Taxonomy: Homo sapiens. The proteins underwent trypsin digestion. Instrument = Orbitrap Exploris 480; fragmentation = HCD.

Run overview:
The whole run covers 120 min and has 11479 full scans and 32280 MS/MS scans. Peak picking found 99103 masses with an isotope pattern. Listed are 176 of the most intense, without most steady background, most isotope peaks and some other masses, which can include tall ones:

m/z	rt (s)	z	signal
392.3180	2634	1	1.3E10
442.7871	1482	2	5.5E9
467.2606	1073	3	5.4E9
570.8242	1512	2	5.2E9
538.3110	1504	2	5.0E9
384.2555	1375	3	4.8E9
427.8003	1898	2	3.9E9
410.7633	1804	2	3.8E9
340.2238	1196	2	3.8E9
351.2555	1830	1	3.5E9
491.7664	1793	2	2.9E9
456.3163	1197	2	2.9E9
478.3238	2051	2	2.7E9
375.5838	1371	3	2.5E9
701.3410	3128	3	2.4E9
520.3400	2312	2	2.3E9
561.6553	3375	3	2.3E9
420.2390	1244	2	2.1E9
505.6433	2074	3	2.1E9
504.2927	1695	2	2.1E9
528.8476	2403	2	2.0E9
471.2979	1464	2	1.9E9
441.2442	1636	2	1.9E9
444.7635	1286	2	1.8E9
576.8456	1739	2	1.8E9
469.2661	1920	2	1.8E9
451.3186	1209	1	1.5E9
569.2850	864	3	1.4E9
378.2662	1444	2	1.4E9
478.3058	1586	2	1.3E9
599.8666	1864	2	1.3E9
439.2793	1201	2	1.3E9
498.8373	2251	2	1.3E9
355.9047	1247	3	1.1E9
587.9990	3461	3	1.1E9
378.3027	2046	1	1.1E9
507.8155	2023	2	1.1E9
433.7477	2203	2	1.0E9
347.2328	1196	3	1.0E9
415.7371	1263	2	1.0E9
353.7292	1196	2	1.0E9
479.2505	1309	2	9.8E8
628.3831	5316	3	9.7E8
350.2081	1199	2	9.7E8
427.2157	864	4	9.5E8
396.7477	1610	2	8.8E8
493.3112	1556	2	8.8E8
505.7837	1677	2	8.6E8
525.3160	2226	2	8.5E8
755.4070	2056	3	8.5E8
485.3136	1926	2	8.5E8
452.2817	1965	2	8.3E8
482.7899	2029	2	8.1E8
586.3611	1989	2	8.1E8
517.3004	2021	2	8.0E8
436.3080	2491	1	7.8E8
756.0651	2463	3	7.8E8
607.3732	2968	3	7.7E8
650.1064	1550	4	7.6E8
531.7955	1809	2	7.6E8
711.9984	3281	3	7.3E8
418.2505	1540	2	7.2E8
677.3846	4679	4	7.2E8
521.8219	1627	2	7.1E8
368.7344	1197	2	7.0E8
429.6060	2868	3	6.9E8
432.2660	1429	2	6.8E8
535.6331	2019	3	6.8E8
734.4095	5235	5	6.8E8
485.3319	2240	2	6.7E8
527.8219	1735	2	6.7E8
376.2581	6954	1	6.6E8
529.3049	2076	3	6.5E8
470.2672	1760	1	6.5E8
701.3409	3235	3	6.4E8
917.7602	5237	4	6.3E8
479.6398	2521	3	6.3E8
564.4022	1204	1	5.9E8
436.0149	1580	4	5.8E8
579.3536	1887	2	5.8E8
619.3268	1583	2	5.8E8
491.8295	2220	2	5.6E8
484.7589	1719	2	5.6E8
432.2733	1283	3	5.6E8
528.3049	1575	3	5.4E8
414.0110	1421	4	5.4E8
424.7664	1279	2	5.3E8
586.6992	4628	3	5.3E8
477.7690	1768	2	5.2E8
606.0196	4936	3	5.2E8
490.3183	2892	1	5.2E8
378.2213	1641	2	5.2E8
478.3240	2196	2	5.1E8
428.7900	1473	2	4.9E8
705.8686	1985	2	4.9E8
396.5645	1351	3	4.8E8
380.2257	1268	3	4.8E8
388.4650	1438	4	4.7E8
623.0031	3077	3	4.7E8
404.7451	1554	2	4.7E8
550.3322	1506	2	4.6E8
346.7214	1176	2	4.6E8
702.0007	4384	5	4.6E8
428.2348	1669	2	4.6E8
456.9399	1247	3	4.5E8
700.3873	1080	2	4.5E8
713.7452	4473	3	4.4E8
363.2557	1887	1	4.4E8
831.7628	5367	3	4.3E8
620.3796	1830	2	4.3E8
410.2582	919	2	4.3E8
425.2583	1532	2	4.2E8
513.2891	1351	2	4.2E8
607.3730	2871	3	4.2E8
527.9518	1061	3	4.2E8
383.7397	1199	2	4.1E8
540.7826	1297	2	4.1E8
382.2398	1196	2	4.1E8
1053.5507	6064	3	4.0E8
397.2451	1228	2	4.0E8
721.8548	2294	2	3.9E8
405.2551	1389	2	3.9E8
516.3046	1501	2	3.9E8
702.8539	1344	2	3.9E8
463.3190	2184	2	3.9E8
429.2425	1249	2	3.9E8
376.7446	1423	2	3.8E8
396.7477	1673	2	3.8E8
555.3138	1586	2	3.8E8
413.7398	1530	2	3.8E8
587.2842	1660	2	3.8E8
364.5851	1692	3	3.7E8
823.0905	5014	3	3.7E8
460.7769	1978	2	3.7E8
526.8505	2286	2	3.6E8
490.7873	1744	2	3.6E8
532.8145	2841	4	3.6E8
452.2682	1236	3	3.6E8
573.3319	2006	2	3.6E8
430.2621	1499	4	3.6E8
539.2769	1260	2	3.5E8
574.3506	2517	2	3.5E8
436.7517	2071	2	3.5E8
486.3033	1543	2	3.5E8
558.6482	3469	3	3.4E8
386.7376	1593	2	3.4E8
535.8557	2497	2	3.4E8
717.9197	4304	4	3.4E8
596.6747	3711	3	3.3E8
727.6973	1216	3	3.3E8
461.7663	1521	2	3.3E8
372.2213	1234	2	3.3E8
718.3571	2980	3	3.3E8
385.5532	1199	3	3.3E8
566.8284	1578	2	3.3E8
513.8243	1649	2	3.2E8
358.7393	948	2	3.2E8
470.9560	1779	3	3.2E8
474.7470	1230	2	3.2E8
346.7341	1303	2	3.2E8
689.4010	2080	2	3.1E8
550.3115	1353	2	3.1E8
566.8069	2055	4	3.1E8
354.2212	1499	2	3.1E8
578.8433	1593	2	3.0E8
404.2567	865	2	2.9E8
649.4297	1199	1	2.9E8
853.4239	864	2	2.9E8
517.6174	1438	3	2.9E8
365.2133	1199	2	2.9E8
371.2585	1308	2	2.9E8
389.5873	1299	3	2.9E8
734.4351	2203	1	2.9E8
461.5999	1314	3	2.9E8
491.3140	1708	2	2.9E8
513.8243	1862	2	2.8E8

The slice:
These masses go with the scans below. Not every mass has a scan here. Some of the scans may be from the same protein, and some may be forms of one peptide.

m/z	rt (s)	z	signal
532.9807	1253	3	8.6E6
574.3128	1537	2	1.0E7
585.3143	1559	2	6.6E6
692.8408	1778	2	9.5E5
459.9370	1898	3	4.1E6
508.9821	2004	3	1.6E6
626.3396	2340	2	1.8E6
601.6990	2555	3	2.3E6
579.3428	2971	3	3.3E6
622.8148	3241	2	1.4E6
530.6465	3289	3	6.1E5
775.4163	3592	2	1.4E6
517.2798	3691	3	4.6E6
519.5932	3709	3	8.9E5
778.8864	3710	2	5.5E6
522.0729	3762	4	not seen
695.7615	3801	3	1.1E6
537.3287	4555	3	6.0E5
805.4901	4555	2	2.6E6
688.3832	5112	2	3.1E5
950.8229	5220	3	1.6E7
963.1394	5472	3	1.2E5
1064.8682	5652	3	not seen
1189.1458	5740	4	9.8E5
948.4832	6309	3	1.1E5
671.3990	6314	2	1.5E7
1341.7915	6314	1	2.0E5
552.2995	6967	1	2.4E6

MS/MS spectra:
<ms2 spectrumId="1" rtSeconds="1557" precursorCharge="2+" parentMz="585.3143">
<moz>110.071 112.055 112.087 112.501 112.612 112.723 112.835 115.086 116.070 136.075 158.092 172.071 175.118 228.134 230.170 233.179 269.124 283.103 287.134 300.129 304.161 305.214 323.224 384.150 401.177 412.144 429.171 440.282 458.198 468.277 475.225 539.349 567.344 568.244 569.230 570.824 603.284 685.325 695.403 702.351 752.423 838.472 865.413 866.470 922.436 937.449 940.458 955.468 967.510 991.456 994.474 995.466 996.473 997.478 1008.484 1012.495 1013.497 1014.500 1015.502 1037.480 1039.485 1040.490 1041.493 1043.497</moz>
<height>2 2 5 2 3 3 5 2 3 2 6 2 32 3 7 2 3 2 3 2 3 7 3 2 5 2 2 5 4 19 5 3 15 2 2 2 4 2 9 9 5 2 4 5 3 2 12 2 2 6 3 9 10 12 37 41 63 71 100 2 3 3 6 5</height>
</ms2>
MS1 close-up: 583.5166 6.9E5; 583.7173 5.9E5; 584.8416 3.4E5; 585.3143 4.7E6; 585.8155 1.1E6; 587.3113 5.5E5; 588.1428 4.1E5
Peptide call: [+304.2071]-YVQGNER
ID confidence: very high
Source protein: Collagen alpha-1(IV) chain (COL4A1, P02462)
Matched peaks: 112.087 -> R-NH3 immonium | 136.075 -> Y immonium | 158.092 -> y1-NH3 | 175.118 -> y1 | 287.134 -> y2-NH3 | 300.129 -> int. QGN | 304.161 -> y2 | 305.214 -> tag ion | 401.177 -> y3-NH3 | 429.171 -> int. QGNE | 440.282 -> a1 | 458.198 -> y4-NH3 | 468.277 -> b1 | 475.225 -> y4 | 539.349 -> a2 | 567.344 -> b2 | 603.284 -> y5 | 685.325 -> y6-NH3 | 695.403 -> b3 | 702.351 -> y6 | 752.423 -> b4 | 838.472 -> a5 | 866.470 -> b5

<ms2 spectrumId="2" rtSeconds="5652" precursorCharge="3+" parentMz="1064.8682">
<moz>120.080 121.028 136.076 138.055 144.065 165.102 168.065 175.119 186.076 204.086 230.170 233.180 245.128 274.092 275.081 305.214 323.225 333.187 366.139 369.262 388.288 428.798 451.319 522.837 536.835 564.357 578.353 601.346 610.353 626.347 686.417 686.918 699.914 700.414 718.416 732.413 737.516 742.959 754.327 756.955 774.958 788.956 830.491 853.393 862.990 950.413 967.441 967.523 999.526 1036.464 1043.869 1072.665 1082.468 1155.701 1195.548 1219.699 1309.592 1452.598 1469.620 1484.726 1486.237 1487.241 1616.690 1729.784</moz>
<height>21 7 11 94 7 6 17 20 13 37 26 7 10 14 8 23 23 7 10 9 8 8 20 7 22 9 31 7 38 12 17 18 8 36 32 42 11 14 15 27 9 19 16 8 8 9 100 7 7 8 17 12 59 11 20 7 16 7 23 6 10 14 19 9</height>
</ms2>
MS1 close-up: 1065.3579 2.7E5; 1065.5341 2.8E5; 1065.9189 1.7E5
Peptide call: [+304.2071]-K[+304.2071]FSTM[+15.9949]PFLFC[+57.0215]NIN[+0.9840]NVC[+57.0215]NFASR
ID confidence: very high
Source protein: Collagen alpha-1(IV) chain (COL4A1, P02462)
Matched peaks: 120.080 -> F immonium | 175.119 -> y1 | 245.128 -> int. PF | 275.081 -> int. C[+57.0215]N | 305.214 -> tag ion | 333.187 -> y3 | 369.262 -> b1^2+ | 536.835 -> b4^2+ | 601.346 -> b5-H2O^2+ | 610.353 -> b5^2+ | 732.413 -> b7^2+ | 737.516 -> b1 | 754.327 -> y6 | 788.956 -> b8^2+ | 853.393 -> y7 | 950.413 -> y8-NH3 | 967.441 -> y8 | 999.526 -> b11^2+ | 1072.665 -> b4 | 1082.468 -> y9 | 1155.701 -> b5-CH4SO | 1195.548 -> y10 | 1219.699 -> b5 | 1309.592 -> y11 | 1452.598 -> y12-NH3 | 1469.620 -> y12 | 1616.690 -> y13 | 1729.784 -> y14

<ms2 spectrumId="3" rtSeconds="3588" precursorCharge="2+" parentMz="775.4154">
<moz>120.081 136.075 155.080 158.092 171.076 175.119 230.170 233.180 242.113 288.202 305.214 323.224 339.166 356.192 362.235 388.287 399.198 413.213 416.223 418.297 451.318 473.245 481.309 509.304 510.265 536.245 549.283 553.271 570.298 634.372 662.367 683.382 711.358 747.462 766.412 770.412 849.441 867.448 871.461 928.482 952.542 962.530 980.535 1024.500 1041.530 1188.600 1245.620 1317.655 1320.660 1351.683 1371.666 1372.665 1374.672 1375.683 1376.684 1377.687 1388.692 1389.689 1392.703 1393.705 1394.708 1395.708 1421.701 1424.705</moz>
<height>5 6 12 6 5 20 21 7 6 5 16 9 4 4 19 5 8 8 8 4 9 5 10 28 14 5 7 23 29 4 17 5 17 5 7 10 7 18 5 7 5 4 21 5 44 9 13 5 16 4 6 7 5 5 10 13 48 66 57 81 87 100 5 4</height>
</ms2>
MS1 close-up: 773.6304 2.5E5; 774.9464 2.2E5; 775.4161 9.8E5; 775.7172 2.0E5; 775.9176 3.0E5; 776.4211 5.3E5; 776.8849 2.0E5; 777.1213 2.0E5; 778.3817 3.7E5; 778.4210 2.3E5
Peptide call: [+304.2071]-GFP[+15.9949]GTSLPGPSGR
ID confidence: high
Source protein: Collagen alpha-1(IV) chain (COL4A1, P02462)
Matched peaks: 120.081 -> F immonium | 158.092 -> y1-NH3 | 175.119 -> y1 | 242.113 -> int. GPS | 305.214 -> tag ion | 339.166 -> int. PGPS | 362.235 -> b1 | 399.198 -> y4-NH3 | 416.223 -> y4 | 473.245 -> y5 | 481.309 -> a2 | 509.304 -> b2 | 553.271 -> y6-NH3 | 570.298 -> y6 | 683.382 -> y7 | 766.412 -> prec-H2O^2+ | 770.412 -> y8 | 849.441 -> b6-H2O | 867.448 -> b6 | 871.461 -> y9 | 928.482 -> y10 | 952.542 -> a7 | 962.530 -> b7-H2O | 980.535 -> b7 | 1024.500 -> y11-NH3 | 1041.530 -> y11 | 1188.600 -> y12

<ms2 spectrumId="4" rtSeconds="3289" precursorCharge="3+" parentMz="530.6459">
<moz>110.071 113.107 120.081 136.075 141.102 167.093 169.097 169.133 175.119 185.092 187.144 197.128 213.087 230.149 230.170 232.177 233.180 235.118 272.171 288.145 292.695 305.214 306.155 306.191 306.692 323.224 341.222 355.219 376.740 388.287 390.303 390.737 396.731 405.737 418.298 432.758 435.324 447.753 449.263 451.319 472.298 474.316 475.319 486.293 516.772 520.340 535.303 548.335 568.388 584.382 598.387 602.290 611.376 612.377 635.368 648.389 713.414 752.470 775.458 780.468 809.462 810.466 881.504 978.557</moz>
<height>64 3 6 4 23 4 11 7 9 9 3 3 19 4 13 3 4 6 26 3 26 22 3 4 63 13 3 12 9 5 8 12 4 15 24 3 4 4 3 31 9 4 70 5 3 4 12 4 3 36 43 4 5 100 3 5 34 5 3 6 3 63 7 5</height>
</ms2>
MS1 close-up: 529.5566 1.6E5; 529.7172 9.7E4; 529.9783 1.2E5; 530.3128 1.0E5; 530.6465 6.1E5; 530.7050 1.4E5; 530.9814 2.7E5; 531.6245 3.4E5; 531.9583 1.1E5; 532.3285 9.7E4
Peptide call: [+304.2071]-IGHPAPN[+0.9840]FK[+304.2071]
ID confidence: very high
Source protein: Peroxiredoxin-1 (PRDX1, Q06830)
Matched peaks: 110.071 -> H immonium | 120.081 -> F immonium | 141.102 -> int. PA-CO | 169.097 -> int. PA | 185.092 -> int. PN[+0.9840]-CO | 213.087 -> int. PN[+0.9840] | 235.118 -> int. HP | 305.214 -> tag ion | 306.155 -> int. HPA | 306.692 -> b3^2+ | 355.219 -> b4^2+ | 390.303 -> a1 | 390.737 -> b5^2+ | 405.737 -> y4^2+ | 418.298 -> b1 | 451.319 -> y1 | 475.319 -> b2 | 584.382 -> a3 | 598.387 -> y2 | 612.377 -> b3 | 713.414 -> y3 | 752.470 -> a5 | 780.468 -> b5 | 810.466 -> y4 | 881.504 -> y5 | 978.557 -> y6

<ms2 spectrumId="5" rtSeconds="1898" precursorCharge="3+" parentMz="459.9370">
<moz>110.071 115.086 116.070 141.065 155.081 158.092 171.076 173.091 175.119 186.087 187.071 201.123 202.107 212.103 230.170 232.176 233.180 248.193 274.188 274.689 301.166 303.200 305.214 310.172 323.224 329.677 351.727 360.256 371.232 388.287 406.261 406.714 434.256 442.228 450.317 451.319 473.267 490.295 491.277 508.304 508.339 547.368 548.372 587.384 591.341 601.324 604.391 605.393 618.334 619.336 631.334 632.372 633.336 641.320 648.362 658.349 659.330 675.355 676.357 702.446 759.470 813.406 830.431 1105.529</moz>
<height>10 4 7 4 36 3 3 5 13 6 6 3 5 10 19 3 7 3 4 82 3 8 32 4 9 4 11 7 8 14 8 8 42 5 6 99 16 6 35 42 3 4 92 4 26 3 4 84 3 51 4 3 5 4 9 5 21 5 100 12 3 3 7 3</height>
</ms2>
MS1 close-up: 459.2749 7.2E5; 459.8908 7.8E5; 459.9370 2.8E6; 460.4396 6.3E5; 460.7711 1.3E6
Peptide call: [+304.2071]-EGQGPGPK[+304.2071]
ID confidence: very high
Source protein: Procollagen C-endopeptidase enhancer 1 (PCOLCE, Q15113)
Matched peaks: 155.081 -> int. GP | 158.092 -> int. GQ-CO | 186.087 -> int. GQ | 212.103 -> int. GPG | 274.689 -> y2^2+ | 303.200 -> y3^2+ | 305.214 -> tag ion | 351.727 -> y4^2+ | 406.261 -> a1 | 434.256 -> b1 | 451.319 -> y1 | 473.267 -> b2-H2O | 491.277 -> b2 | 548.372 -> y2 | 587.384 -> y3-H2O | 591.341 -> a3 | 601.324 -> b3-H2O | 605.393 -> y3 | 619.336 -> b3 | 648.362 -> a4 | 658.349 -> b4-H2O | 659.330 -> b4-NH3 | 676.357 -> b4 | 702.446 -> y4 | 759.470 -> y5 | 813.406 -> b6-NH3 | 830.431 -> b6

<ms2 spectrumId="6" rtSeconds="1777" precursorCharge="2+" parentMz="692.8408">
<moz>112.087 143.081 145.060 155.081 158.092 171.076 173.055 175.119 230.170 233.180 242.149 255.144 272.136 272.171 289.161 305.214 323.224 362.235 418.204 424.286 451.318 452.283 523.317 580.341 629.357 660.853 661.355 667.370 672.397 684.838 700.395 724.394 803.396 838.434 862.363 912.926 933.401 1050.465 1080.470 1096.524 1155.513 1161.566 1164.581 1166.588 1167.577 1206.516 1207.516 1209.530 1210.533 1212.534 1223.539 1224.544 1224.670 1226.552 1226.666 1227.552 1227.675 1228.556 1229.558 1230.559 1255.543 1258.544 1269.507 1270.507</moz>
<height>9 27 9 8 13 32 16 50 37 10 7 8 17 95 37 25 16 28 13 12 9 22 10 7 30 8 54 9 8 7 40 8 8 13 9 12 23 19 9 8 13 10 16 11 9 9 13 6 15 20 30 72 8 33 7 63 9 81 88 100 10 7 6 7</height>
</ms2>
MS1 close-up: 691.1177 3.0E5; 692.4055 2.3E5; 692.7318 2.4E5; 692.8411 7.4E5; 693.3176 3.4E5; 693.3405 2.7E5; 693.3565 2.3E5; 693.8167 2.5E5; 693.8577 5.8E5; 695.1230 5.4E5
Peptide call: [+304.2071]-FAGSGNEENR
ID confidence: very high
Source protein: NHL repeat-containing protein 2 (NHLRC2, Q8NBF2)
Matched peaks: 112.087 -> R-NH3 immonium | 158.092 -> y1-NH3 | 175.119 -> y1 | 272.136 -> y2-NH3 | 289.161 -> y2 | 305.214 -> tag ion | 418.204 -> y3 | 424.286 -> a1 | 452.283 -> b1 | 523.317 -> b2 | 580.341 -> b3 | 667.370 -> b4 | 724.394 -> b5 | 838.434 -> b6 | 862.363 -> y8 | 933.401 -> y9 | 1096.524 -> b8

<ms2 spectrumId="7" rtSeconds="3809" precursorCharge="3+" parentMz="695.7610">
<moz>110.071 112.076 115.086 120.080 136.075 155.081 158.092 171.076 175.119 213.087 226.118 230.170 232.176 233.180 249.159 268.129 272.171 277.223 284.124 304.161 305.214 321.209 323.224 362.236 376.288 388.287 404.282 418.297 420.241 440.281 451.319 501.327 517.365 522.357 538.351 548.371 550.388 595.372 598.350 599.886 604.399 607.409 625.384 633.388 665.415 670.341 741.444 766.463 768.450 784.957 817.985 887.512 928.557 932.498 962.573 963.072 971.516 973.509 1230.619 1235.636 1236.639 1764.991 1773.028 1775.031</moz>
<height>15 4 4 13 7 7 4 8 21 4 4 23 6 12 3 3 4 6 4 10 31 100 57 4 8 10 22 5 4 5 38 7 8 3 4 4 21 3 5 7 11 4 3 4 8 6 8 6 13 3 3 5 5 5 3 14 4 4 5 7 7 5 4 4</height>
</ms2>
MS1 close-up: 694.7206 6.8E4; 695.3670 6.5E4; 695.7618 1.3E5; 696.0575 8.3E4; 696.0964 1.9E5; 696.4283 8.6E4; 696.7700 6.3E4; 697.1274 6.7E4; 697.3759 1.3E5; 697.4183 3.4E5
Peptide call: [+304.2071]-VLSPADK[+304.2071]TN[+0.9840]VK[+304.2071]
ID confidence: very high
Source protein: Hemoglobin subunit alpha (HBA1, P69905) (or a close relative)
Matched peaks: 284.124 -> int. PAD | 305.214 -> tag ion | 376.288 -> a1 | 404.282 -> b1 | 451.319 -> y1 | 517.365 -> b2 | 550.388 -> y2 | 599.886 -> y5^2+ | 604.399 -> b3 | 665.415 -> y3 | 741.444 -> y8^2+ | 766.463 -> y4 | 768.450 -> b9^2+ | 784.957 -> y9^2+ | 817.985 -> b10^2+ | 887.512 -> b6 | 932.498 -> int. PADK[+304.2071]TN[+0.9840]

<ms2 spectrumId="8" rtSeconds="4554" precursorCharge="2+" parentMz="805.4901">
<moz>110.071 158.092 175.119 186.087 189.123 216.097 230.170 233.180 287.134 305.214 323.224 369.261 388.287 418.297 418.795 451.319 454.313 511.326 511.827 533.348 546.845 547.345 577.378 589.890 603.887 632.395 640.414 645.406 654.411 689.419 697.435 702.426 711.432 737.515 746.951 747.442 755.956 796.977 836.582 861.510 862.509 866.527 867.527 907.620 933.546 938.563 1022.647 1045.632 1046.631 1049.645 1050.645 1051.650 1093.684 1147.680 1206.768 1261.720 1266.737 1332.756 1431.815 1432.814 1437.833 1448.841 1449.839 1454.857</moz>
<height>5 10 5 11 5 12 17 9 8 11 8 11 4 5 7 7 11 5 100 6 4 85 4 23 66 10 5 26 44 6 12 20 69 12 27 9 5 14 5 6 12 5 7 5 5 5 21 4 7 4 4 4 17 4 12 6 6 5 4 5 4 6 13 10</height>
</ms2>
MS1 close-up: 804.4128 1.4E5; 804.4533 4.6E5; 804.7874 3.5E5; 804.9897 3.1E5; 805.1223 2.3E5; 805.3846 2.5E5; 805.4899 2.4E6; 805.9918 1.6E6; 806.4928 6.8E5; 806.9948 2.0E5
Peptide call: [+304.2071]-K[+304.2071]VADALTNAV
ID confidence: very high
Source protein: Hemoglobin subunit alpha (HBA1, P69905) (or a close relative)
Matched peaks: 158.092 -> int. NA-CO | 186.087 -> int. NA | 189.123 -> y2 | 216.097 -> int. TN | 287.134 -> int. TNA | 305.214 -> tag ion | 547.345 -> b5^2+ | 603.887 -> b6^2+ | 645.406 -> b7-H2O^2+ | 654.411 -> b7^2+ | 702.426 -> b8-H2O^2+ | 711.432 -> b8^2+ | 737.515 -> b1 | 746.951 -> b9^2+ | 796.977 -> prec-NH3^2+ | 836.582 -> b2 | 907.620 -> b3 | 1022.647 -> b4 | 1093.684 -> b5 | 1206.768 -> b6

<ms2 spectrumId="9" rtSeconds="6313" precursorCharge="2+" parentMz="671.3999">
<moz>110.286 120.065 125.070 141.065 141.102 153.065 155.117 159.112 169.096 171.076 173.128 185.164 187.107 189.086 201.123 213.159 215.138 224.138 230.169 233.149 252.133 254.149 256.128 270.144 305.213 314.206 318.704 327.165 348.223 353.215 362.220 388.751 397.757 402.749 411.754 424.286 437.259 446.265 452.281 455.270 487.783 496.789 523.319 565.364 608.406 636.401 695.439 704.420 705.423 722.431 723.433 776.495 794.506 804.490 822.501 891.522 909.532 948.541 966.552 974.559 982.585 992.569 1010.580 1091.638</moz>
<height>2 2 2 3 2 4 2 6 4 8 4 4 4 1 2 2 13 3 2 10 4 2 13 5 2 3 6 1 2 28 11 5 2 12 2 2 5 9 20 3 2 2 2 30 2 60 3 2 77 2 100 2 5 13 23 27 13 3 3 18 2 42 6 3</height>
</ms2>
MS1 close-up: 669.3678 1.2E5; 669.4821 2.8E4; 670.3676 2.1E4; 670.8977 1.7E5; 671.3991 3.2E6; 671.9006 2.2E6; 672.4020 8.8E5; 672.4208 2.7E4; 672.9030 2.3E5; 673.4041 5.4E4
Peptide call: [+304.2071]-FLASVSTVLT
ID confidence: very high
Source protein: Hemoglobin subunit alpha (HBA1, P69905) (or a close relative)
Matched peaks: 120.065 -> y1 | 159.112 -> int. SV-CO | 169.096 -> int. SV-H2O | 171.076 -> int. ST-H2O | 173.128 -> int. TV-CO | 185.164 -> int. VL-CO | 187.107 -> int. SV | 189.086 -> int. ST | 201.123 -> int. TV | 213.159 -> int. VL | 215.138 -> y2-H2O | 233.149 -> y2 | 305.213 -> tag ion | 314.206 -> y3-H2O | 424.286 -> a1 | 452.281 -> b1 | 565.364 -> b2 | 608.406 -> a3 | 636.401 -> b3 | 695.439 -> a4 | 705.423 -> b4-H2O | 723.433 -> b4 | 794.506 -> a5 | 804.490 -> b5-H2O | 822.501 -> b5 | 891.522 -> b6-H2O | 909.532 -> b6 | 982.585 -> a7 | 992.569 -> b7-H2O | 1010.580 -> b7 | 1091.638 -> b8-H2O

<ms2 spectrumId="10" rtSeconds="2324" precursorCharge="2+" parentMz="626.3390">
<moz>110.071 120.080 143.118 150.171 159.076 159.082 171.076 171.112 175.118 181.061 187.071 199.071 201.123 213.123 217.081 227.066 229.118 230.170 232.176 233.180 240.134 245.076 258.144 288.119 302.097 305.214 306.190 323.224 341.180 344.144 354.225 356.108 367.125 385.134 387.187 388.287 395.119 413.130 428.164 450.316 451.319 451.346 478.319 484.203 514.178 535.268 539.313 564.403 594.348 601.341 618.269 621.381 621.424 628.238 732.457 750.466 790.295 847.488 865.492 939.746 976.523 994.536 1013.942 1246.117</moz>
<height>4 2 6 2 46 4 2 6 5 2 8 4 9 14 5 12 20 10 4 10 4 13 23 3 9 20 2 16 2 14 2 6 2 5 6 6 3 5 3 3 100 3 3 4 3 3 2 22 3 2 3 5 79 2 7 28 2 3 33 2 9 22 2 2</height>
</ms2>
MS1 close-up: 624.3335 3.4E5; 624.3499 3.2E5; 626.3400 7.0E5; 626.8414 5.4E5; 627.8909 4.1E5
Peptide call: SAVEDEGLK[+304.2071]
ID confidence: very high
Source protein: Heat shock 70 kDa protein 1A (HSPA1A, P0DMV8)
Matched peaks: 143.118 -> int. AV-CO | 159.076 -> b2 | 171.112 -> int. AV | 187.071 -> int. EG | 201.123 -> int. VE-CO | 217.081 -> int. ED-CO | 227.066 -> int. ED-H2O | 229.118 -> int. VE | 240.134 -> b3-H2O | 245.076 -> int. ED | 258.144 -> b3 | 302.097 -> int. DEG | 305.214 -> tag ion | 344.144 -> int. VED | 387.187 -> b4 | 451.319 -> y1 | 484.203 -> b5-H2O | 564.403 -> y2 | 621.424 -> y3 | 732.457 -> y4-H2O | 750.466 -> y4 | 847.488 -> y5-H2O | 865.492 -> y5 | 976.523 -> y6-H2O | 994.536 -> y6

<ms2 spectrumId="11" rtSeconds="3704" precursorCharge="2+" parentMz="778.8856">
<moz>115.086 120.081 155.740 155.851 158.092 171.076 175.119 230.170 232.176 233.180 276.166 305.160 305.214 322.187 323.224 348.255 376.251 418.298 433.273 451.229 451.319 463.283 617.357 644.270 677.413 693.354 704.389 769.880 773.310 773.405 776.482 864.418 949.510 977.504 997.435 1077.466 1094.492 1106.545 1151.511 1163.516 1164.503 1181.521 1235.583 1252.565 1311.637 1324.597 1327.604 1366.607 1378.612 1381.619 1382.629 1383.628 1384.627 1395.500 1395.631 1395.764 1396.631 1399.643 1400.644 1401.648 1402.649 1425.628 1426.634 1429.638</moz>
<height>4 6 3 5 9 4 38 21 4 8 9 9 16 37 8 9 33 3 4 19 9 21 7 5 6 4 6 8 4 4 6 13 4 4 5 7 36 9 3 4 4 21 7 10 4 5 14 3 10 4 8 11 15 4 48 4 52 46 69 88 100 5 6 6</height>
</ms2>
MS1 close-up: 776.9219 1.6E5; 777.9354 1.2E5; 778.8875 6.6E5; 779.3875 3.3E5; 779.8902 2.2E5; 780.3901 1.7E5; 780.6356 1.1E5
Peptide call: [+304.2071]-ASPGSC[+57.0215]LEEFR
ID confidence: very high
Source protein: Collagen alpha-1(IV) chain (COL4A1, P02462) (or a close relative)
Matched peaks: 120.081 -> F immonium | 158.092 -> y1-NH3 | 175.119 -> y1 | 305.160 -> y2-NH3 | 305.214 -> tag ion | 322.187 -> y2 | 348.255 -> a1 | 376.251 -> b1 | 451.229 -> y3 | 463.283 -> b2 | 617.357 -> b4 | 644.270 -> int. PGSC[+57.0215]LE | 693.354 -> y5 | 704.389 -> b5 | 769.880 -> prec-H2O^2+ | 864.418 -> b6 | 949.510 -> a7 | 977.504 -> b7 | 997.435 -> y8 | 1077.466 -> y9-NH3 | 1094.492 -> y9 | 1106.545 -> b8 | 1163.516 -> y10-H2O | 1164.503 -> y10-NH3 | 1181.521 -> y10 | 1235.583 -> b9

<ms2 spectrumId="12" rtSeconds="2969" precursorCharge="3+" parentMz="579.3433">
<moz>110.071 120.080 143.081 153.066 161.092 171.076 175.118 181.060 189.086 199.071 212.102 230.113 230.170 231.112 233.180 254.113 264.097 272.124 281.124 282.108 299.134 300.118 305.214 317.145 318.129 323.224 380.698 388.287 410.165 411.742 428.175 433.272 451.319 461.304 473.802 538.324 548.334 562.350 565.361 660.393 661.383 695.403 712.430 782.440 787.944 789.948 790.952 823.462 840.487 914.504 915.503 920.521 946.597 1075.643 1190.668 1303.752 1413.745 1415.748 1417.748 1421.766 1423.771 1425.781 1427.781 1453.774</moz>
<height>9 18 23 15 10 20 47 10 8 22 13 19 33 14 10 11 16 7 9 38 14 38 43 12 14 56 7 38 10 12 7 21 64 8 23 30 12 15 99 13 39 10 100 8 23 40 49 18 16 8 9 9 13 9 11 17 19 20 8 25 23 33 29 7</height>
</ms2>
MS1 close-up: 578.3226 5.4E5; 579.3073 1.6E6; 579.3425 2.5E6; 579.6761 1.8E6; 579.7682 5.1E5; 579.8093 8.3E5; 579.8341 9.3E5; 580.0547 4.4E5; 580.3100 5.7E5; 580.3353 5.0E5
Peptide call: [+304.2071]-QLDEPK[+304.2071]LER
ID confidence: very high
Source protein: Eukaryotic translation initiation factor 4B (EIF4B, P23588)
Matched peaks: 175.118 -> y1 | 305.214 -> tag ion | 433.272 -> b1 | 473.802 -> y5^2+ | 538.324 -> y6^2+ | 660.393 -> b6^2+ | 661.383 -> b3 | 946.597 -> y5 | 1075.643 -> y6 | 1190.668 -> y7 | 1303.752 -> y8

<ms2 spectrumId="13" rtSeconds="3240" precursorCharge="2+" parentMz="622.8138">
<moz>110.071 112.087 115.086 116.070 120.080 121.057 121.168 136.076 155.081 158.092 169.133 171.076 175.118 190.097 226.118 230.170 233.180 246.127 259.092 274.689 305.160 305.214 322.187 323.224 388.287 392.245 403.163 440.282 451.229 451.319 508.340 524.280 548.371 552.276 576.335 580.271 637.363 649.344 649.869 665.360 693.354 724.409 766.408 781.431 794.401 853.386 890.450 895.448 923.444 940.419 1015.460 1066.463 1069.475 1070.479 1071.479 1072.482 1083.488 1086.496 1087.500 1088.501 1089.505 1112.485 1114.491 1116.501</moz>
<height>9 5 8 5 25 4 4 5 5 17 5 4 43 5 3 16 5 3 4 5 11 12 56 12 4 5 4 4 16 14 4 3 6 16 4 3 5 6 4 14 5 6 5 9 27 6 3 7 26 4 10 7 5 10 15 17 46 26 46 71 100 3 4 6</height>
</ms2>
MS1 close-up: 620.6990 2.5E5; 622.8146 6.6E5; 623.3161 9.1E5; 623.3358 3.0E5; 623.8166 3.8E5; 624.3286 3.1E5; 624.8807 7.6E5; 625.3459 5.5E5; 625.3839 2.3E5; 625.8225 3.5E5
Against scan 11, this peptide measures about 312.14 Da lighter. Shared peaks include scan 11's y1, y2, y3 and y5. Shifted by that mass: scan 11's b5 to 392.245 (b1 here), b6 to 552.276 (b2 here), b7 to 665.360 (b3 here), b8 to 794.401 (b4 here), b9 to 923.444 (b5 here).
Peptide call: [+304.2071]-SC[+57.0215]LEEFR
ID confidence: very high
Source protein: Collagen alpha-1(IV) chain (COL4A1, P02462) (or a close relative)
Matched peaks: 112.087 -> R-NH3 immonium | 120.080 -> F immonium | 158.092 -> y1-NH3 | 175.118 -> y1 | 305.160 -> y2-NH3 | 305.214 -> tag ion | 322.187 -> y2 | 392.245 -> b1 | 403.163 -> int. C[+57.0215]LE | 451.229 -> y3 | 524.280 -> a2 | 552.276 -> b2 | 580.271 -> y4 | 637.363 -> a3 | 665.360 -> b3 | 693.354 -> y5 | 766.408 -> a4 | 794.401 -> b4 | 853.386 -> y6 | 895.448 -> a5 | 923.444 -> b5

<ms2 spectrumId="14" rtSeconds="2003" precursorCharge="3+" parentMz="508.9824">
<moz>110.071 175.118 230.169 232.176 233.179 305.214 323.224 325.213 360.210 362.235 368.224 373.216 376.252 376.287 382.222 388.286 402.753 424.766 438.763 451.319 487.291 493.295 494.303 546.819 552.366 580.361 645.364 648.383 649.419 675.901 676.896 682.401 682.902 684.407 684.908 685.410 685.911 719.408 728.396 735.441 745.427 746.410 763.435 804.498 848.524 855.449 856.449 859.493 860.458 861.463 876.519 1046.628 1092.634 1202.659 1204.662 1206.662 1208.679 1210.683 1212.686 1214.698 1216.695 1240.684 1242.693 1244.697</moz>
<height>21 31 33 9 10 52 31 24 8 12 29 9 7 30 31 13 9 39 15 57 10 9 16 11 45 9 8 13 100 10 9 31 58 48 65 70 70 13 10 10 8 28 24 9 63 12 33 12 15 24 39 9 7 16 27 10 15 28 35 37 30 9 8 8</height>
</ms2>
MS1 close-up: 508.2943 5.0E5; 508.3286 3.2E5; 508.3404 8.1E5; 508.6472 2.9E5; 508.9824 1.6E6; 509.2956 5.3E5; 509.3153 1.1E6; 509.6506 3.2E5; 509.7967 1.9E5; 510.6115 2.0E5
Peptide call: [+304.2071]-RNSTIPTK[+304.2071]
ID confidence: very high
Source protein: Heat shock 70 kDa protein 1A (HSPA1A, P0DMV8) (or a close relative)
Matched peaks: 305.214 -> tag ion | 325.213 -> y3^2+ | 373.216 -> b4-H2O^2+ | 382.222 -> b4^2+ | 438.763 -> b5^2+ | 451.319 -> y1 | 487.291 -> b6^2+ | 552.366 -> y2 | 645.364 -> b3-NH3 | 649.419 -> y3 | 735.441 -> a4 | 745.427 -> b4-H2O | 746.410 -> b4-NH3 | 763.435 -> b4 | 848.524 -> a5 | 859.493 -> b5-NH3 | 876.519 -> b5

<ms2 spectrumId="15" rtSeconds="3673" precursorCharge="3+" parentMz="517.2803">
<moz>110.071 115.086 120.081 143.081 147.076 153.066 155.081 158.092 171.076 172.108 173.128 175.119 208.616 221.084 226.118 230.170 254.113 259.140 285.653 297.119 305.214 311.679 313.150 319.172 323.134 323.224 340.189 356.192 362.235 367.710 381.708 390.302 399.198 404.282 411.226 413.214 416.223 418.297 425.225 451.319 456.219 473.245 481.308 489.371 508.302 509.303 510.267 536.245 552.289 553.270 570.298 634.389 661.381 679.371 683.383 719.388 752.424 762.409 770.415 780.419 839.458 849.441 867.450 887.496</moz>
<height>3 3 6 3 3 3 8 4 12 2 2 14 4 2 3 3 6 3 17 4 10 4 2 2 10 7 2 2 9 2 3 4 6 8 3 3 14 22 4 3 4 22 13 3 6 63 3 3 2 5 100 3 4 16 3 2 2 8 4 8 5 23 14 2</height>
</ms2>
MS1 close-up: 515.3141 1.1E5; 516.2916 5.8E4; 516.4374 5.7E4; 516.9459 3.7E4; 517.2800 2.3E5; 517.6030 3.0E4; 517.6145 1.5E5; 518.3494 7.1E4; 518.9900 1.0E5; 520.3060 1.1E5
Same neutral mass as scan 3, at another charge. Shared peaks include scan 3's b2, b6, y1, y4, y5, y6, y7 and y8.
Peptide call: [+304.2071]-GFP[+15.9949]GTSLPGPSGR
ID confidence: moderate
Source protein: Collagen alpha-1(IV) chain (COL4A1, P02462), if the peptide is right
Matched peaks: 120.081 -> F immonium | 143.081 -> int. P[+15.9949]G-CO | 155.081 -> int. PG | 158.092 -> y1-NH3 | 171.076 -> int. P[+15.9949]G | 175.119 -> y1 | 208.616 -> y4^2+ | 285.653 -> y6^2+ | 305.214 -> tag ion | 319.172 -> y3 | 362.235 -> b1 | 399.198 -> y4-NH3 | 416.223 -> y4 | 456.219 -> y5-NH3 | 473.245 -> y5 | 481.308 -> a2 | 509.303 -> b2 | 552.289 -> y6-H2O | 553.270 -> y6-NH3 | 570.298 -> y6 | 679.371 -> b4 | 683.383 -> y7 | 752.424 -> a5 | 762.409 -> b5-H2O | 770.415 -> y8 | 780.419 -> b5 | 839.458 -> a6 | 849.441 -> b6-H2O | 867.450 -> b6

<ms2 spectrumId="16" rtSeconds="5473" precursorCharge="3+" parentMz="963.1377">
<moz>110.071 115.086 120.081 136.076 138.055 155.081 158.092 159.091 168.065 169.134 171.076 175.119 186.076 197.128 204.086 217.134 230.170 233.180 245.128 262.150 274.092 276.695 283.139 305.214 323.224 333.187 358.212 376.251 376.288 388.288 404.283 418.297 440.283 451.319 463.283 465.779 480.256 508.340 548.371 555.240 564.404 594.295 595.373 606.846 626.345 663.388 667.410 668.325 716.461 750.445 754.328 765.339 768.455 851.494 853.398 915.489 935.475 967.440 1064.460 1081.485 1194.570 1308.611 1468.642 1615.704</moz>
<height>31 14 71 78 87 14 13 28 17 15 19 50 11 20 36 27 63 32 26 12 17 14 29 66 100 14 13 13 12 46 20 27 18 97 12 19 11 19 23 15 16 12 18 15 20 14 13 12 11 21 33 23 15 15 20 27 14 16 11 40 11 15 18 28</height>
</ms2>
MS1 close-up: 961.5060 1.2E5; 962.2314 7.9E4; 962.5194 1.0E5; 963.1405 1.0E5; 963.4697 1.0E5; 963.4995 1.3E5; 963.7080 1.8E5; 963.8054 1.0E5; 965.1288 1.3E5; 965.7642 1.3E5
Compared with scan 2, this peptide measures about 305.19 Da lighter. The peaks in common include scan 2's y1, y3, y6, y7 and y8.
Peptide call: [+304.2071]-KFSTM[+15.9949]PFLFC[+57.0215]NINNVC[+57.0215]NFASR
ID confidence: moderate
Lower-ranked matches: K[+304.2071]FSTM[+15.9949]PFLFC[+57.0215]NINNVC[+57.0215]NFASR, very low
The doubt is over which residue is modified.
Source protein: Collagen alpha-1(IV) chain (COL4A1, P02462)
Matched peaks (top candidate): 120.081 -> F immonium | 158.092 -> y1-NH3 | 175.119 -> y1 | 262.150 -> y2 | 305.214 -> tag ion | 333.187 -> y3 | 358.212 -> int. PFL | 480.256 -> y4 | 594.295 -> y5 | 667.410 -> b3 | 750.445 -> b4-H2O | 754.328 -> y6 | 768.455 -> b4 | 851.494 -> b5-CH4SO | 853.398 -> y7 | 915.489 -> b5 | 967.440 -> y8 | 1064.460 -> y9-NH3 | 1081.485 -> y9 | 1194.570 -> y10 | 1308.611 -> y11 | 1468.642 -> y12 | 1615.704 -> y13

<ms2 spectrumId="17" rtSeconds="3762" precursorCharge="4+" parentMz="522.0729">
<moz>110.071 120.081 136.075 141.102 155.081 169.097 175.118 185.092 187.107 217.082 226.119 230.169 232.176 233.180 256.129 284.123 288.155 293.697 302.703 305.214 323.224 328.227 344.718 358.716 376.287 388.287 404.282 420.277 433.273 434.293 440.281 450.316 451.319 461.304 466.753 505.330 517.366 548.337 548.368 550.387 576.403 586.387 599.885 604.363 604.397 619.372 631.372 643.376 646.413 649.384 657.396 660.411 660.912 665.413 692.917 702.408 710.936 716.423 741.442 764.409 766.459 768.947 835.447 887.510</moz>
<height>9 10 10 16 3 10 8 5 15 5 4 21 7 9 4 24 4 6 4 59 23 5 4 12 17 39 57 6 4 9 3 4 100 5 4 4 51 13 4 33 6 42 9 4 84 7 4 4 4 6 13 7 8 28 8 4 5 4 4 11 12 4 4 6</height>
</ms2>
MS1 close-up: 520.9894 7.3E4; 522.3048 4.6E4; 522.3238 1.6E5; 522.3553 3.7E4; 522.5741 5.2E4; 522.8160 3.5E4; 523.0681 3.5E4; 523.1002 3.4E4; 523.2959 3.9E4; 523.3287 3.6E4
Same neutral mass as scan 7, in a different charge state. The peaks in common include scan 7's b3, b6, y1, y2, y3, y4, y5^2+ and y8^2+.
Peptide call: [+304.2071]-VLSPADK[+304.2071]TN[+0.9840]VK[+304.2071]
ID confidence: very high
Source protein: Hemoglobin subunit alpha (HBA1, P69905) (or a close relative)
Matched peaks: 141.102 -> int. PA-CO | 169.097 -> int. PA | 185.092 -> int. SP | 217.082 -> int. TN[+0.9840] | 256.129 -> int. SPA | 284.123 -> int. PAD | 305.214 -> tag ion | 376.287 -> a1 | 404.282 -> b1 | 434.293 -> y1-NH3 | 451.319 -> y1 | 517.366 -> b2 | 548.337 -> int. DK[+304.2071] | 550.387 -> y2 | 576.403 -> a3 | 586.387 -> b3-H2O | 599.885 -> y5^2+ | 604.397 -> b3 | 619.372 -> int. ADK[+304.2071] | 631.372 -> int. DK[+304.2071]T-H2O | 649.384 -> int. DK[+304.2071]T | 657.396 -> y6^2+ | 660.411 -> b7^2+ | 660.912 -> b7^2+ M+1 | 665.413 -> y3 | 692.917 -> y7^2+ | 710.936 -> b8^2+ | 716.423 -> int. PADK[+304.2071] | 741.442 -> y8^2+ | 764.409 -> int. DK[+304.2071]TN[+0.9840] | 766.459 -> y4 | 887.510 -> b6

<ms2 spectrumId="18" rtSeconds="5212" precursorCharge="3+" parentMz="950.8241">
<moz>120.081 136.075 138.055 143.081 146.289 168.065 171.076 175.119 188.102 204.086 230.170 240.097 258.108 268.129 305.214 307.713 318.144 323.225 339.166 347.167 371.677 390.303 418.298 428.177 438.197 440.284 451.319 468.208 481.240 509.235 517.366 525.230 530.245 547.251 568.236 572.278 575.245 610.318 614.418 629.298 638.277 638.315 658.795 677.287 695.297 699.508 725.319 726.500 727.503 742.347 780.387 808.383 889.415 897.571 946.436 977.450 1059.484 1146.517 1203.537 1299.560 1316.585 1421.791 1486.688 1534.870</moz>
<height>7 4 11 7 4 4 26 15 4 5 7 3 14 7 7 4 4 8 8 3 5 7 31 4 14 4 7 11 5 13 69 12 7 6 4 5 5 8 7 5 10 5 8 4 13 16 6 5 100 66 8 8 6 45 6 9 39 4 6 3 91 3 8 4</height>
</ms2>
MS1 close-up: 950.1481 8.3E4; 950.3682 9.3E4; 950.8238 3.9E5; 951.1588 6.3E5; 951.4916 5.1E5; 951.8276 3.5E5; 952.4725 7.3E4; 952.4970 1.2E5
Peptide call: [+304.2071]-IVPLP[+15.9949]GPP[+15.9949]GAEGLP[+15.9949]GSP[+15.9949]GFP[+15.9949]GPQGDR
ID confidence: moderate
Source protein: Collagen alpha-1(IV) chain (COL4A1, P02462), if the peptide is right
Matched peaks: 120.081 -> F immonium | 143.081 -> int. P[+15.9949]G-CO | 171.076 -> int. P[+15.9949]G | 175.119 -> y1 | 240.097 -> int. GAE-H2O | 258.108 -> int. GAE | 268.129 -> int. P[+15.9949]GP | 305.214 -> tag ion | 318.144 -> int. P[+15.9949]GF | 339.166 -> int. PP[+15.9949]GA | 347.167 -> y3 | 371.677 -> y7^2+ | 390.303 -> a1 | 418.298 -> b1 | 428.177 -> int. P[+15.9949]GAEG | 438.197 -> int. P[+15.9949]GPP[+15.9949]G | 468.208 -> int. PP[+15.9949]GAE | 509.235 -> int. P[+15.9949]GPP[+15.9949]GA | 517.366 -> b2 | 525.230 -> int. PP[+15.9949]GAEG | 530.245 -> y10^2+ | 568.236 -> int. P[+15.9949]GPQGD | 572.278 -> y5 | 575.245 -> int. P[+15.9949]GSP[+15.9949]GF | 614.418 -> b3 | 629.298 -> y6 | 658.795 -> y13^2+ | 699.508 -> a4 | 725.319 -> y7-NH3 | 727.503 -> b4 | 742.347 -> y7 | 889.415 -> y8 | 897.571 -> b6 | 946.436 -> y9 | 977.450 -> y20^2+ | 1059.484 -> y10 | 1146.517 -> y11 | 1203.537 -> y12 | 1299.560 -> y13-NH3 | 1316.585 -> y13 | 1421.791 -> b12 | 1486.688 -> y15 | 1534.870 -> b13

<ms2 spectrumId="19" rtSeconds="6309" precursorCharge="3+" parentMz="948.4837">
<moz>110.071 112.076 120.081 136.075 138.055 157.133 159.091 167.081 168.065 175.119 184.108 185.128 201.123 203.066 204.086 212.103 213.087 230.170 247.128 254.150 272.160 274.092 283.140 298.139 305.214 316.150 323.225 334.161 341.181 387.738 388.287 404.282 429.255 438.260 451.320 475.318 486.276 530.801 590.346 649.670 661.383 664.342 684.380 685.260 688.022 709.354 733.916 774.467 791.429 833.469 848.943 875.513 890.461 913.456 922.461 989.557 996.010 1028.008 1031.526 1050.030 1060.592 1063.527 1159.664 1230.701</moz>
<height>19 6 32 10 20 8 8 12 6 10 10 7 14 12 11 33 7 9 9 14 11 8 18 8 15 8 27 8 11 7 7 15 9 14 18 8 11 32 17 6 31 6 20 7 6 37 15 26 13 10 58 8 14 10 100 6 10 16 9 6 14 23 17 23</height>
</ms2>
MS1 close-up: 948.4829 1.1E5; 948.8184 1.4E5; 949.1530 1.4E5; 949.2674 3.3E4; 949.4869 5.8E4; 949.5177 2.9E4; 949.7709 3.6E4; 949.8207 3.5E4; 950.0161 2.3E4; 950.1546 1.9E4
Peptide call: [+304.2071]-VADALTNAVAHVDDM[+15.9949]PNALSALSDL
ID confidence: high
Source protein: Hemoglobin subunit alpha (HBA1, P69905) (or a close relative)
Matched peaks: 110.071 -> H immonium | 157.133 -> int. AL-CO | 184.108 -> int. PN-CO | 185.128 -> int. AL | 201.123 -> int. LS | 203.066 -> int. SD | 212.103 -> int. PN | 247.128 -> y2 | 254.150 -> int. ALS-H2O | 272.160 -> int. ALS | 283.140 -> int. PNA | 305.214 -> tag ion | 316.150 -> y3-H2O | 334.161 -> y3 | 404.282 -> b1 | 475.318 -> b2 | 590.346 -> b3 | 661.383 -> b4 | 684.380 -> b11^2+ | 733.916 -> b12^2+ | 774.467 -> b5 | 791.429 -> b13^2+ | 848.943 -> b14^2+ | 875.513 -> b6 | 913.456 -> b15-H2O^2+ | 922.461 -> b15^2+ | 989.557 -> b7 | 1028.008 -> b17^2+ | 1060.592 -> b8 | 1063.527 -> b18^2+ | 1159.664 -> b9 | 1230.701 -> b10

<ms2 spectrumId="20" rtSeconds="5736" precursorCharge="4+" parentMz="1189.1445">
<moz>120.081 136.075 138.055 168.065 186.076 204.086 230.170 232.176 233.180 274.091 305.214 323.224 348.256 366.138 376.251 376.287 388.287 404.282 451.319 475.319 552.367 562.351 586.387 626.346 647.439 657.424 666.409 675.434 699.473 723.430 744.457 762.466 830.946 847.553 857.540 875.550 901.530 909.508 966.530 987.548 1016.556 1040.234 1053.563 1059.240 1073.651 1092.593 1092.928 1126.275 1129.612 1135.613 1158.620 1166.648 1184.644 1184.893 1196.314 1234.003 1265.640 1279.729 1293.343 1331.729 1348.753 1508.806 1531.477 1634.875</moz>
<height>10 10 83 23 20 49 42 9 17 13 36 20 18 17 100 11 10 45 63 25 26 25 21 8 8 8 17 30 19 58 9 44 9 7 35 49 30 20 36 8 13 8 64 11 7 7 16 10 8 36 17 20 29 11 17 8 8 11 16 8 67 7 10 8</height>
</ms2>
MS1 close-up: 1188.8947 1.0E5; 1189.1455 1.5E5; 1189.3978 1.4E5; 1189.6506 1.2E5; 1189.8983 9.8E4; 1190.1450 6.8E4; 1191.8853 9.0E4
Peptide call: no confident match

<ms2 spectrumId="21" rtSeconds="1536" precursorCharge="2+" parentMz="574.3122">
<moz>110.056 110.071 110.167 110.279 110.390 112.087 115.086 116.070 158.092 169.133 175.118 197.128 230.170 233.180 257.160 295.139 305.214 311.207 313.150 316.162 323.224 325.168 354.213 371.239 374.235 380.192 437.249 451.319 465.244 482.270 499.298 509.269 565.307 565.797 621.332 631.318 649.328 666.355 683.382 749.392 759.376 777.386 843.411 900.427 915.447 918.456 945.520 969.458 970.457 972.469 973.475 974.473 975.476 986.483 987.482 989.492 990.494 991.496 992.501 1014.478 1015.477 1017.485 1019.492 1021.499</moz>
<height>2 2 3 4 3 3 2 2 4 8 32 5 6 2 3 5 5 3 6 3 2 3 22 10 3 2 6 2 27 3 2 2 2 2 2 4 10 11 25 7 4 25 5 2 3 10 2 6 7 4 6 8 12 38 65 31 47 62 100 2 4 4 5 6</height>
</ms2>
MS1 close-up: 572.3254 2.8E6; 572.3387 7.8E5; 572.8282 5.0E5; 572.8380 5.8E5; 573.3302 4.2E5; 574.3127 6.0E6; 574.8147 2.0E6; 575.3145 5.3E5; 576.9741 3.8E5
Peptide call: [+304.2071]-C[+57.0215]PSQPVR
ID confidence: very high
Source protein: Procollagen C-endopeptidase enhancer 1 (PCOLCE, Q15113)
Matched peaks: 112.087 -> R-NH3 immonium | 158.092 -> y1-NH3 | 175.118 -> y1 | 257.160 -> y2-NH3 | 295.139 -> int. PSQ-H2O | 305.214 -> tag ion | 313.150 -> int. PSQ | 354.213 -> y3-NH3 | 371.239 -> y3 | 437.249 -> a1 | 465.244 -> b1 | 482.270 -> y4-NH3 | 499.298 -> y4 | 509.269 -> int. PSQPV | 565.307 -> prec-H2O^2+ | 565.797 -> prec-NH3^2+ | 621.332 -> a3 | 631.318 -> b3-H2O | 649.328 -> b3 | 666.355 -> y6-NH3 | 683.382 -> y6 | 749.392 -> a4 | 759.376 -> b4-H2O | 777.386 -> b4

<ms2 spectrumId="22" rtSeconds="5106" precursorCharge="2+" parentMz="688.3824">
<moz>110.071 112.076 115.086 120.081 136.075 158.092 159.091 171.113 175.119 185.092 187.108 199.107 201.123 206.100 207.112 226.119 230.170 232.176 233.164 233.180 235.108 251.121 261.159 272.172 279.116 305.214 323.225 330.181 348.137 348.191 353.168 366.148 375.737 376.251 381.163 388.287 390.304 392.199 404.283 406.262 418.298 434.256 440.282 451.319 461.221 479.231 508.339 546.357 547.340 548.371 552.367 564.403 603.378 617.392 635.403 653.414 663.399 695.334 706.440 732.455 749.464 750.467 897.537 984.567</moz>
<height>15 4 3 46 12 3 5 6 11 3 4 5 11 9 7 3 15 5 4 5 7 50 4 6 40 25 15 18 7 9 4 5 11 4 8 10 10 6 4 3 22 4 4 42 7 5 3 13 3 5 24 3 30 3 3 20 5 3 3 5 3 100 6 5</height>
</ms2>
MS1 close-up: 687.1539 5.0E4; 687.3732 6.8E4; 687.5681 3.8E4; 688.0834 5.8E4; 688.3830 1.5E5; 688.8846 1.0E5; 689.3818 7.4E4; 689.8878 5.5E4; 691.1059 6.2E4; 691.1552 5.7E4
Peptide call: MFLSFPTTK[+304.2071]
ID confidence: very high
Source protein: Hemoglobin subunit alpha (HBA1, P69905) (or a close relative)
Matched peaks: 120.081 -> F immonium | 171.113 -> int. PT-CO | 199.107 -> int. PT | 201.123 -> int. LS | 207.112 -> int. SF-CO | 233.164 -> int. FL-CO | 235.108 -> int. SF | 251.121 -> a2 | 261.159 -> int. FL | 279.116 -> b2 | 305.214 -> tag ion | 330.181 -> int. FLS-H2O | 348.191 -> int. FLS | 375.737 -> y4^2+ | 392.199 -> b3 | 451.319 -> y1 | 461.221 -> b4-H2O | 479.231 -> b4 | 552.367 -> y2 | 635.403 -> y3-H2O | 653.414 -> y3 | 732.455 -> y4-H2O | 750.467 -> y4 | 897.537 -> y5 | 984.567 -> y6

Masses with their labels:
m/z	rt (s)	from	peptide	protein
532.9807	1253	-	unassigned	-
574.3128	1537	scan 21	[+304.2071]-C[+57.0215]PSQPVR	PCOLCE
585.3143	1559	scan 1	[+304.2071]-YVQGNER	COL4A1
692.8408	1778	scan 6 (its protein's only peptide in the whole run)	[+304.2071]-FAGSGNEENR	NHLRC2 (rests on one peptide)
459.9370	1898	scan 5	[+304.2071]-EGQGPGPK[+304.2071]	PCOLCE
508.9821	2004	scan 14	[+304.2071]-RNSTIPTK[+304.2071]	HSPA1A (or a close relative)
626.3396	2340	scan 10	SAVEDEGLK[+304.2071]	HSPA1A
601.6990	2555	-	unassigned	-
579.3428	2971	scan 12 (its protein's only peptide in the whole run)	[+304.2071]-QLDEPK[+304.2071]LER	EIF4B (rests on one peptide)
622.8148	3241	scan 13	[+304.2071]-SC[+57.0215]LEEFR	COL4A1 (or a close relative)
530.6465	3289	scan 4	[+304.2071]-IGHPAPN[+0.9840]FK[+304.2071]	PRDX1
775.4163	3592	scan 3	[+304.2071]-GFP[+15.9949]GTSLPGPSGR	COL4A1
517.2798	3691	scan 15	[+304.2071]-GFP[+15.9949]GTSLPGPSGR (uncertain)	COL4A1, if the peptide is right
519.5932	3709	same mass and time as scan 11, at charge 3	[+304.2071]-ASPGSC[+57.0215]LEEFR	COL4A1 (or a close relative)
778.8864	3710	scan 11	[+304.2071]-ASPGSC[+57.0215]LEEFR	COL4A1 (or a close relative)
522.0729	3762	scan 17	[+304.2071]-VLSPADK[+304.2071]TN[+0.9840]VK[+304.2071]	HBA1 (or a close relative)
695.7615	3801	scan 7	[+304.2071]-VLSPADK[+304.2071]TN[+0.9840]VK[+304.2071]	HBA1 (or a close relative)
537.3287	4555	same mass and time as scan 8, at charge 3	[+304.2071]-K[+304.2071]VADALTNAV	HBA1 (or a close relative)
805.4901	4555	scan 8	[+304.2071]-K[+304.2071]VADALTNAV	HBA1 (or a close relative)
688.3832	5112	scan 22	MFLSFPTTK[+304.2071]	HBA1 (or a close relative)
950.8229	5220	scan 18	[+304.2071]-IVPLP[+15.9949]GPP[+15.9949]GAEGLP[+15.9949]GSP[+15.9949]GFP[+15.9949]GPQGDR (uncertain)	COL4A1, if the peptide is right
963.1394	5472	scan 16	[+304.2071]-KFSTM[+15.9949]PFLFC[+57.0215]NINNVC[+57.0215]NFASR (site uncertain)	COL4A1
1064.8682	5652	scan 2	[+304.2071]-K[+304.2071]FSTM[+15.9949]PFLFC[+57.0215]NIN[+0.9840]NVC[+57.0215]NFASR	COL4A1
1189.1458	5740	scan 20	unassigned	-
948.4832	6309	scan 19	[+304.2071]-VADALTNAVAHVDDM[+15.9949]PNALSALSDL	HBA1 (or a close relative)
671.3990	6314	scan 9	[+304.2071]-FLASVSTVLT	HBA1 (or a close relative)
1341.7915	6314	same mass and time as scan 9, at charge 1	[+304.2071]-FLASVSTVLT	HBA1 (or a close relative)
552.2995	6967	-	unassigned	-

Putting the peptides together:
- Scans 1, 2, 3, 11, 13 and 16: 5 peptides of Collagen alpha-1(IV) chain (COL4A1, P02462). These scans cover residues 397-409, 1475-1481, 1496-1516 and 1599-1609 of its 1669 residues. 2 of the peptides could also come from a close relative. Scans 15 and 18 may belong here too.
- Scans 5 and 21: 2 peptides of Procollagen C-endopeptidase enhancer 1 (PCOLCE, Q15113). These scans cover residues 280-287 and 437-443 of its 449 residues.
- Scans 7, 8, 9, 17, 19 and 22: 5 peptides of Hemoglobin subunit alpha (HBA1, P69905). These scans cover residues 2-12, 33-41, 62-87 and 129-138 of its 142 residues.
- Scans 10 and 14: 2 peptides of Heat shock 70 kDa protein 1A (HSPA1A, P0DMV8). These scans cover residues 416-423 and 551-559 of its 641 residues. 1 of the peptides could also come from a close relative.